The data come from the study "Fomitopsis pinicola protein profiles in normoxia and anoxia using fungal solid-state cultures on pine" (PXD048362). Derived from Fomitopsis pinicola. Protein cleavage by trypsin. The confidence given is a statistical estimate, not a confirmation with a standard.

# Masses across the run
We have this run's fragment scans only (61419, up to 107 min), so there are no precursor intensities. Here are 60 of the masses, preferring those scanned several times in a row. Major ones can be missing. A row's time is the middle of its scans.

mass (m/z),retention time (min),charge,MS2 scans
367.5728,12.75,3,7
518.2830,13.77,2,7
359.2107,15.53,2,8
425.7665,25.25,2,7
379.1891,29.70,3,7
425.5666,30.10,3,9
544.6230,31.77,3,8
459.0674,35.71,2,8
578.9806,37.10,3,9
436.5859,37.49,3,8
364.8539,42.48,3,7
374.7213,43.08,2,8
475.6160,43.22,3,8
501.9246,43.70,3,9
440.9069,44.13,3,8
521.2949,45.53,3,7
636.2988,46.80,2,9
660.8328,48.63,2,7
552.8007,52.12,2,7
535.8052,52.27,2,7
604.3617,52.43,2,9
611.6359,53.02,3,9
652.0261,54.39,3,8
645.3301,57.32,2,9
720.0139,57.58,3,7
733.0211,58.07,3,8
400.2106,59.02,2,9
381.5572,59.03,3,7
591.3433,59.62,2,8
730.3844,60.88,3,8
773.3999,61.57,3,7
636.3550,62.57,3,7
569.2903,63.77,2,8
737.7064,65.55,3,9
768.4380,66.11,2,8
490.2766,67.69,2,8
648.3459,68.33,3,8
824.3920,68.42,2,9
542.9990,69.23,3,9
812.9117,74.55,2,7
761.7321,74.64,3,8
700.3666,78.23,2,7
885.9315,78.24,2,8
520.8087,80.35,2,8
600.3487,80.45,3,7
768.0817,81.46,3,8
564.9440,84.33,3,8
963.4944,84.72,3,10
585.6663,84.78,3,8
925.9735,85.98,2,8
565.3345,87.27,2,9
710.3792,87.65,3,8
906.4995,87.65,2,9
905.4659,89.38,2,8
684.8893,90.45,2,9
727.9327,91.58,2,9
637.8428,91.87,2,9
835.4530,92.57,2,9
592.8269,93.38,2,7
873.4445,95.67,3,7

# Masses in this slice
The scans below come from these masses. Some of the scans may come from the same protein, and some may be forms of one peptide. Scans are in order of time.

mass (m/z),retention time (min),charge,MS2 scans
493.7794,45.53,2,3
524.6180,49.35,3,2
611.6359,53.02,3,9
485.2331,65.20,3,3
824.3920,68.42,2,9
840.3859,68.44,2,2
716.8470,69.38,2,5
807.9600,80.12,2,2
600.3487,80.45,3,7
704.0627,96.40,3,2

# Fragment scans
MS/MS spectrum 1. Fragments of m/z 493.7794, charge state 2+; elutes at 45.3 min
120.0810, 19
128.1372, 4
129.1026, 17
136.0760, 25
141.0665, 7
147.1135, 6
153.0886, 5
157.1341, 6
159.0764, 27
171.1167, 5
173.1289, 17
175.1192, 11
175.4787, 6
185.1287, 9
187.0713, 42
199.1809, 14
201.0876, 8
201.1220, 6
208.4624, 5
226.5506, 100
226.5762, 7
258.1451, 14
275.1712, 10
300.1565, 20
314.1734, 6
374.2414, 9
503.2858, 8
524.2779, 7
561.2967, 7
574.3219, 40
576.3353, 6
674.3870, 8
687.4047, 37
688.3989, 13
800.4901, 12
Assignments: 147.1135 is y1, 275.1712 is y2, 374.2414 is y3, 503.2858 is y4, 574.3219 is y5, 687.4047 is y6, 800.4901 is y7, 187.0713 is b2, 300.1565 is b3, 129.1026 is y1-H2O, 258.1451 is y2-NH3, 159.0764 is a2, 157.1341 is internal-AL-CO, 185.1287 is internal-AL, 201.0876 is internal-AE, 314.1734 is internal-LAE
Sequence: DALLAEVQK
Confidence: 99%
Also possible: none in contention
Source protein: Enoyl reductase (ER) domain-containing protein (FOMPIDRAFT_1023738, S8FFX6, Fomitopsis schrenkii)

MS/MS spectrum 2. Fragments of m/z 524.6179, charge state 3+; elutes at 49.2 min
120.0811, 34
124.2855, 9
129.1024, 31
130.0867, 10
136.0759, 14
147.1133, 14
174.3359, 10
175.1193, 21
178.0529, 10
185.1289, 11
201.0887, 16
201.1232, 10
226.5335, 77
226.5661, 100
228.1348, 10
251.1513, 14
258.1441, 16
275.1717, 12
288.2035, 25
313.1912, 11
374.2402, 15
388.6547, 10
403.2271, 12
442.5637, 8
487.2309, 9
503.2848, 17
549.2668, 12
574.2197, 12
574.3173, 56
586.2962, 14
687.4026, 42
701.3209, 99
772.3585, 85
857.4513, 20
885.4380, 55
Against scan 1, this peptide measures about 585.29 Da heavier. Shared peaks include scan 1's y1, y2, y3, y4, y5 and y6. Shifted by that mass: scan 1's b2 to 772.3585 (b7 here), b3 to 885.4380 (b8 here).
Assignments: 147.1133 is y1, 275.1717 is y2, 374.2402 is y3, 503.2848 is y4, 574.3173 is y5, 687.4026 is y6, 586.2962 is b5, 701.3209 is b6, 772.3585 is b7, 885.4380 is b8, 129.1024 is y1-H2O, 130.0867 is y1-NH3, 258.1441 is y2-NH3, 857.4513 is a8, 185.1289 is internal-AL, 201.0887 is internal-AE, 201.1232 is internal-LS, 228.1348 is internal-NL
Sequence: RNLSDDALLAEVQK
Confidence: 99%
Also possible: none in contention
Source protein: Enoyl reductase (ER) domain-containing protein (FOMPIDRAFT_1023738, S8FFX6, Fomitopsis schrenkii)

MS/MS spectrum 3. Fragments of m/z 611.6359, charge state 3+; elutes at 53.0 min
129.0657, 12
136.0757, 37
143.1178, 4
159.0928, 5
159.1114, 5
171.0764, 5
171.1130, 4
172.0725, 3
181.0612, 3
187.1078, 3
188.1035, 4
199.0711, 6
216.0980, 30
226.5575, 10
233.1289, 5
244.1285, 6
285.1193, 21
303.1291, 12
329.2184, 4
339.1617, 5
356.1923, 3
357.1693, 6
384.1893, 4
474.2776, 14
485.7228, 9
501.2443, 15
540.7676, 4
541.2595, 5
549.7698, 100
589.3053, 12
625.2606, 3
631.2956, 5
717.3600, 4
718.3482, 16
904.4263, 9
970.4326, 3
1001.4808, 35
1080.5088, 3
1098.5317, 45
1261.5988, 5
Assignments: 474.2776 is y5, 589.3053 is y6, 718.3482 is y7, 904.4263 is y8, 1001.4808 is y9, 501.2443 is y9^2, 1098.5317 is y10, 549.7698 is y10^2, 1261.5988 is y11, 631.2956 is y11^2, 216.0980 is b2, 303.1291 is b3, 187.1078 is y2-NH3, 540.7676 is y10-H2O^2, 541.2595 is y10-NH3^2, 199.0711 is b2-NH3, 285.1193 is b3-H2O, 384.1893 is b4-H2O, 717.3600 is b7-H2O, 188.1035 is a2, 143.1178 is internal-GL-CO, 171.1130 is internal-GL, 244.1285 is internal-SVG, 625.2606 is internal-PPWED, 136.0757 is immonium Y, 159.0928 is immonium W
Sequence: TNSVGLYPPWEDGGRGK
Confidence: 99%
Also possible: none in contention
Source protein: Enoyl reductase (ER) domain-containing protein (FOMPIDRAFT_1023738, S8FFX6, Fomitopsis schrenkii)

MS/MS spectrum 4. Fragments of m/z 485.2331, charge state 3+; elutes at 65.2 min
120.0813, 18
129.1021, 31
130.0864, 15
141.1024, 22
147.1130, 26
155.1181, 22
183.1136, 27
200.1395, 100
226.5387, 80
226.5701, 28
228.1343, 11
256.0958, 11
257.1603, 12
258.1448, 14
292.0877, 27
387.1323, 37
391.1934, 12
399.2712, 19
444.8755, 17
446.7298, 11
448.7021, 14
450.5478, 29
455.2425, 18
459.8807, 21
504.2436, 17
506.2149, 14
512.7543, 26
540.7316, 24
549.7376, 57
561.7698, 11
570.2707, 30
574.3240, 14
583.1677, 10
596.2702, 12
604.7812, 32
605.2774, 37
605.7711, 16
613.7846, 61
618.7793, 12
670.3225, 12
Relative to scan 2, this peptide measures about 118.15 Da lighter. The peaks in common include scan 2's y1 and y5. Moved by the same mass: scan 2's b6 to 583.1677 (b5 here).
Assignments: 147.1130 is y1, 574.3240 is y5, 512.7543 is y9^2, 570.2707 is y10^2, 613.7846 is y11^2, 670.3225 is y12^2, 228.1343 is b2, 583.1677 is b5, 129.1021 is y1-H2O, 130.0864 is y1-NH3, 257.1603 is y2-H2O, 258.1448 is y2-NH3, 504.2436 is y9-NH3^2, 604.7812 is y11-H2O^2, 605.2774 is y11-NH3^2, 200.1395 is a2
Sequence: NLSDDALLAEVQK with a calcium ion in place of two protons (+37.947 Da); the site is not settled
Confidence: 90%
Also possible: none in contention
Source protein: Enoyl reductase (ER) domain-containing protein (FOMPIDRAFT_1023738, S8FFX6, Fomitopsis schrenkii)

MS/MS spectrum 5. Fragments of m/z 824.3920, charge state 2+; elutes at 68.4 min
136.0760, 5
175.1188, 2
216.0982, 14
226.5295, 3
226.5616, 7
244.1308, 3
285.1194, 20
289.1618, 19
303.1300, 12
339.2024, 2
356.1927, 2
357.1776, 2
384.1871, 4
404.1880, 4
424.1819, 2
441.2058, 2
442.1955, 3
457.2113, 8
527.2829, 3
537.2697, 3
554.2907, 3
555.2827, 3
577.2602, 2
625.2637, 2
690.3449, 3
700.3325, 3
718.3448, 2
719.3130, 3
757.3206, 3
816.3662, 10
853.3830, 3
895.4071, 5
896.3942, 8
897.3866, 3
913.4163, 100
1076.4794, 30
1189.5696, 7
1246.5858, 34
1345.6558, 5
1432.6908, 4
Against scan 3, the neutral mass is about 185.12 Da lighter. Recurring here: that scan's b2 and b3. Shifted by that mass: that scan's y5 to 289.1618 (y3 here), y6 to 404.1880 (y4 here), y8 to 719.3130 (y6 here), y9 to 816.3662 (y7 here), y10 to 913.4163 (y8 here).
Assignments: 175.1188 is y1, 289.1618 is y3, 404.1880 is y4, 719.3130 is y6, 816.3662 is y7, 913.4163 is y8, 457.2113 is y8^2, 1076.4794 is y9, 1189.5696 is y10, 1246.5858 is y11, 1345.6558 is y12, 1432.6908 is y13, 216.0982 is b2, 303.1300 is b3, 895.4071 is y8-H2O, 896.3942 is y8-NH3, 285.1194 is b3-H2O, 384.1871 is b4-H2O, 441.2058 is b5-H2O, 442.1955 is b5-NH3, 554.2907 is b6-H2O, 555.2827 is b6-NH3, 718.3448 is b7-NH3, 244.1308 is internal-SVG, 625.2637 is internal-PPWED, 136.0760 is immonium Y
Sequence: TNSVGLYPPWEDGGR
Confidence: 99%
Also possible: none in contention
Source protein: Enoyl reductase (ER) domain-containing protein (FOMPIDRAFT_1023738, S8FFX6, Fomitopsis schrenkii)

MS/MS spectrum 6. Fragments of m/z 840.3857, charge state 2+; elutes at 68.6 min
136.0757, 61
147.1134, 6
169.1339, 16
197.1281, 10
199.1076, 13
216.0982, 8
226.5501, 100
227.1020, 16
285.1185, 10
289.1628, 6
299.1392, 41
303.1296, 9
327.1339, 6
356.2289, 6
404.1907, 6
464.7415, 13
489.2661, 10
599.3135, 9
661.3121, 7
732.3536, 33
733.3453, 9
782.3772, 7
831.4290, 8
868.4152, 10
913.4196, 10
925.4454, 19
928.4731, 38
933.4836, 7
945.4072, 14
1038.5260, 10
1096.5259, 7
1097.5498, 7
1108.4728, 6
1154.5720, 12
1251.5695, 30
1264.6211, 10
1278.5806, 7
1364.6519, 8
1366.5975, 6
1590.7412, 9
Against scan 5, this peptide measures about 31.99 Da heavier. The peaks in common include that scan's b2, b3, y3 and y4. Shifted by that mass: that scan's y8 to 945.4072, y9 to 1108.4728, y11 to 1278.5806.
Assignments: 289.1628 is y3, 404.1907 is y4, 945.4072 is y8, 1108.4728 is y9, 1278.5806 is y11, 216.0982 is b2, 303.1296 is b3, 285.1185 is b3-H2O, 136.0757 is immonium Y
Sequence: TNSVGLYPPW[Dioxidation]EDGGR
Confidence: 70%
Also possible: none in contention
Source protein: Enoyl reductase (ER) domain-containing protein (FOMPIDRAFT_1023738, S8FFX6, Fomitopsis schrenkii), if the peptide is right

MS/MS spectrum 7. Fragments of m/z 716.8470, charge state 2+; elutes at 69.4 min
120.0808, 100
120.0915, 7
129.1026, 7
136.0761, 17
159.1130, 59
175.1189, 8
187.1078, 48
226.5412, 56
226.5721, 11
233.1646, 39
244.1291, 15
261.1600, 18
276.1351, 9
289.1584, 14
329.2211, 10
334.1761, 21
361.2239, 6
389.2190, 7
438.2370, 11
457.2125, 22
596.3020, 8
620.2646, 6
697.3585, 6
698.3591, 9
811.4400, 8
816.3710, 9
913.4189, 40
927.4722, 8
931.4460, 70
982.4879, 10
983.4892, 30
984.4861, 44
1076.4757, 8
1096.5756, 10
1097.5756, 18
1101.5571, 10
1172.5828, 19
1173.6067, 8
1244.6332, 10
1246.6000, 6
Relative to scan 5, this peptide measures about 215.09 Da lighter. Recurring here: scan 5's y1, y3, y7, y8, y8^2, y9 and y11.
Assignments: 175.1189 is y1, 289.1584 is y3, 816.3710 is y7, 913.4189 is y8, 457.2125 is y8^2, 1076.4757 is y9, 1246.6000 is y11, 187.1078 is b2, 244.1291 is b3, 159.1130 is a2, 334.1761 is internal-GLY, 136.0761 is immonium Y
Sequence: SVGLYPPWEDGGR
Confidence: 99%
Also possible: none in contention
Source protein: Enoyl reductase (ER) domain-containing protein (FOMPIDRAFT_1023738, S8FFX6, Fomitopsis schrenkii)

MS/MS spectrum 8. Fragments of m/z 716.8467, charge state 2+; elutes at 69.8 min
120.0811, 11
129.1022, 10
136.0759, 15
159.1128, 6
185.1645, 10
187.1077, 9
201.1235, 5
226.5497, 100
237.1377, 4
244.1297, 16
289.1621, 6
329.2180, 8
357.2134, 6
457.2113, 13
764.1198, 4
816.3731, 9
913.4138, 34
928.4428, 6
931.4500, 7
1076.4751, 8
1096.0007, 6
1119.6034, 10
The same precursor as scan 7 and at about the same time. The peaks in common include that scan's b2, b3, y3, y8, y8^2 and y9.
Assignments: 289.1621 is y3, 913.4138 is y8, 457.2113 is y8^2, 1076.4751 is y9, 187.1077 is b2, 244.1297 is b3, 357.2134 is b4, 159.1128 is a2, 329.2180 is a4, 136.0759 is immonium Y
Sequence: SVGLYPPWEDGGR
Confidence: 99%
Also possible: none in contention
Source protein: Enoyl reductase (ER) domain-containing protein (FOMPIDRAFT_1023738, S8FFX6, Fomitopsis schrenkii)

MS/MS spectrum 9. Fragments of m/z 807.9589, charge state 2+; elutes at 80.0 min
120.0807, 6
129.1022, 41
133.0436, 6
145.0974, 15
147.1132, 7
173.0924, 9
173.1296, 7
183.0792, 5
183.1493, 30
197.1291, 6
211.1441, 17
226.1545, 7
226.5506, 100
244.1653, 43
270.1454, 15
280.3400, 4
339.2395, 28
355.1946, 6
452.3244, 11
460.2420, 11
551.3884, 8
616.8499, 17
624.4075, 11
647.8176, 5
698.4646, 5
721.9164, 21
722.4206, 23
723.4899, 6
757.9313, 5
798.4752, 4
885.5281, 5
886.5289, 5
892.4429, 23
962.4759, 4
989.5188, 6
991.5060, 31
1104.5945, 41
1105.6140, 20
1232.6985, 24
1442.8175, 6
Assignments: 147.1132 is y1, 244.1653 is y2, 460.2420 is y4, 892.4429 is y8, 991.5060 is y9, 1104.5945 is y10, 1232.6985 is y11, 616.8499 is y11^2, 1442.8175 is y13, 721.9164 is y13^2, 173.0924 is b2, 270.1454 is b3, 624.4075 is b6, 129.1022 is y1-H2O, 226.1545 is y2-H2O, 355.1946 is y3-H2O, 145.0974 is a2, 183.1493 is internal-PI-CO, 211.1441 is internal-PI, 339.2395 is internal-PIK, 452.3244 is internal-PIKL, 551.3884 is internal-PIKLV, 698.4646 is internal-PIKLVF, 120.0807 is immonium F, 722.4206 is y13^2+i
Sequence: TAPIKLVFDAVSEPK
Confidence: 99%
Also possible: none in contention
Source protein: Enoyl reductase (ER) domain-containing protein (FOMPIDRAFT_1023738, S8FFX6, Fomitopsis schrenkii)

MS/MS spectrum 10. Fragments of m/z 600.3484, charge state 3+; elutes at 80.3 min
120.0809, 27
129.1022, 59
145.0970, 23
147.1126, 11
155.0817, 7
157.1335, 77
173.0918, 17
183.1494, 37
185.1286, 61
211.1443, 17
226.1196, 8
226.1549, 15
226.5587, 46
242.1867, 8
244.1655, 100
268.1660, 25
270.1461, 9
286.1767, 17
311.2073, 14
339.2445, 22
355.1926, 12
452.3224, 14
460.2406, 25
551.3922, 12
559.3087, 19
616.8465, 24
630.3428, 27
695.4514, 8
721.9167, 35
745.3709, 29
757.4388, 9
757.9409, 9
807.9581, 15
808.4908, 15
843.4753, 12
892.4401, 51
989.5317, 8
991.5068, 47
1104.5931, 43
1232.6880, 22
Compared with scan 9, the neutral mass is about 184.12 Da heavier. Recurring here: scan 9's y2, y4, y8, y9, y10, y11, y11^2 and y13^2.
Assignments: 147.1126 is y1, 244.1655 is y2, 460.2406 is y4, 559.3087 is y5, 630.3428 is y6, 745.3709 is y7, 892.4401 is y8, 991.5068 is y9, 1104.5931 is y10, 1232.6880 is y11, 616.8465 is y11^2, 721.9167 is y13^2, 757.4388 is y14^2, 807.9581 is y15^2, 843.4753 is y16^2, 185.1286 is b2, 286.1767 is b3, 695.4514 is b7, 129.1022 is y1-H2O, 226.1549 is y2-H2O, 268.1660 is b3-H2O, 157.1335 is a2, 145.0970 is internal-AT-CO, 155.0817 is internal-AT-H2O, 173.0918 is internal-AT, 183.1494 is internal-PI-CO, 211.1443 is internal-PI, 242.1867 is internal-IK, 270.1461 is internal-TAP, 452.3224 is internal-PIKL, 551.3922 is internal-PIKLV, 120.0809 is immonium F, 757.9409 is y14^2+i
Sequence: IATAPIKLVFDAVSEPK
Confidence: 99%
Also possible: none in contention
Source protein: Enoyl reductase (ER) domain-containing protein (FOMPIDRAFT_1023738, S8FFX6, Fomitopsis schrenkii)

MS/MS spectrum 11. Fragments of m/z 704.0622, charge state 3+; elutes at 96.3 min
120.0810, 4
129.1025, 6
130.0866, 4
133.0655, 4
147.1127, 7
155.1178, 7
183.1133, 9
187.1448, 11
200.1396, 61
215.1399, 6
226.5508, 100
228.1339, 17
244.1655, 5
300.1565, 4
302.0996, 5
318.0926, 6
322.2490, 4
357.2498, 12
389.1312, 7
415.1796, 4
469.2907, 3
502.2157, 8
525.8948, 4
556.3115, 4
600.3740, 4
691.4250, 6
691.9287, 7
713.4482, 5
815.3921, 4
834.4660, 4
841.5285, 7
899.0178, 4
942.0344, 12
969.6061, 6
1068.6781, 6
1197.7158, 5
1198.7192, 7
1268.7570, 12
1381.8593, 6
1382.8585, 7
Compared with scan 4, this peptide measures about 656.49 Da heavier. Recurring here: scan 4's b2 and y1. Shifted by that mass, divided by the ion's charge: that scan's y11^2 to 942.0344 (y18^2 here).
Assignments: 147.1127 is y1, 357.2498 is y3, 600.3740 is y6, 713.4482 is y7, 969.6061 is y9, 1068.6781 is y10, 1197.7158 is y11, 1268.7570 is y12, 1381.8593 is y13, 691.4250 is y13^2, 942.0344 is y18^2, 228.1339 is b2, 129.1025 is y1-H2O, 130.0866 is y1-NH3, 200.1396 is a2, 300.1565 is internal-DAL, 302.0996 is internal-DDA, 318.0926 is internal-SDD, 389.1312 is internal-SDDA, 415.1796 is internal-DDAL, 691.9287 is y13^2+i, 1198.7192 is y11+i, 1382.8585 is y13+i
Sequence: NLSDDALLAEVQKIATAPIK
Confidence: 99%
Also possible: none in contention
Source protein: Enoyl reductase (ER) domain-containing protein (FOMPIDRAFT_1023738, S8FFX6, Fomitopsis schrenkii)

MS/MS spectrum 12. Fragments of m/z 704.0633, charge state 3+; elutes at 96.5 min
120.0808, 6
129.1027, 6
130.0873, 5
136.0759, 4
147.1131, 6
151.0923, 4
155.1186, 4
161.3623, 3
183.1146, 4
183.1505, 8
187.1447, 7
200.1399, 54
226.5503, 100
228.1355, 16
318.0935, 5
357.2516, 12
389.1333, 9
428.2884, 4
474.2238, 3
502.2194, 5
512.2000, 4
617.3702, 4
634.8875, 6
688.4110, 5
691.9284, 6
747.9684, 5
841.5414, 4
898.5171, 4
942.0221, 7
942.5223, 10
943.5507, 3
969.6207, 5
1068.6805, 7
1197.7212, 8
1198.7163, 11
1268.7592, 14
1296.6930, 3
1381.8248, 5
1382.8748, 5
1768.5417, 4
The same precursor as scan 11 and at about the same time. Shared peaks include scan 11's b2, y1, y3, y9, y10, y11, y12 and y18^2.
Assignments: 147.1131 is y1, 357.2516 is y3, 428.2884 is y4, 841.5414 is y8, 969.6207 is y9, 1068.6805 is y10, 1197.7212 is y11, 1268.7592 is y12, 634.8875 is y12^2, 1381.8248 is y13, 747.9684 is y14^2, 898.5171 is y17^2, 942.0221 is y18^2, 228.1355 is b2, 129.1027 is y1-H2O, 130.0873 is y1-NH3, 200.1399 is a2, 318.0935 is internal-SDD, 389.1333 is internal-SDDA, 942.5223 is y18^2+i, 1198.7163 is y11+i
Sequence: NLSDDALLAEVQKIATAPIK
Confidence: 99%
Also possible: none in contention
Source protein: Enoyl reductase (ER) domain-containing protein (FOMPIDRAFT_1023738, S8FFX6, Fomitopsis schrenkii)

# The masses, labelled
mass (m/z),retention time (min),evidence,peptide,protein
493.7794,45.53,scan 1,DALLAEVQK,Enoyl reductase (ER) domain-containing protein (S8FFX6)
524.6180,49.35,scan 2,RNLSDDALLAEVQK,Enoyl reductase (ER) domain-containing protein (S8FFX6)
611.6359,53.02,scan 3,TNSVGLYPPWEDGGRGK,Enoyl reductase (ER) domain-containing protein (S8FFX6)
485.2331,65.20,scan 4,"NLSDDALLAEVQK and a calcium ion in place of two protons (+37.947 Da), position not fixed by the fragments",Enoyl reductase (ER) domain-containing protein (S8FFX6)
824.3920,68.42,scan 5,TNSVGLYPPWEDGGR,Enoyl reductase (ER) domain-containing protein (S8FFX6)
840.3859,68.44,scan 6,TNSVGLYPPW[Dioxidation]EDGGR (uncertain),"Enoyl reductase (ER) domain-containing protein (S8FFX6), if the peptide is right"
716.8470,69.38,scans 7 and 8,SVGLYPPWEDGGR,Enoyl reductase (ER) domain-containing protein (S8FFX6)
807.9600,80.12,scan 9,TAPIKLVFDAVSEPK,Enoyl reductase (ER) domain-containing protein (S8FFX6)
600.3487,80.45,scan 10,IATAPIKLVFDAVSEPK,Enoyl reductase (ER) domain-containing protein (S8FFX6)
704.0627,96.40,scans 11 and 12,NLSDDALLAEVQKIATAPIK,Enoyl reductase (ER) domain-containing protein (S8FFX6)

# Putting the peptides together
- Scans 1, 2, 3, 4, 5, 7, 8, 9, 10, 11 and 12: 9 peptides of Enoyl reductase (ER) domain-containing protein (FOMPIDRAFT_1023738, S8FFX6, Fomitopsis schrenkii). These scans cover residues 143-159 and 213-243 of its 346 residues. Scan 6 may belong here too.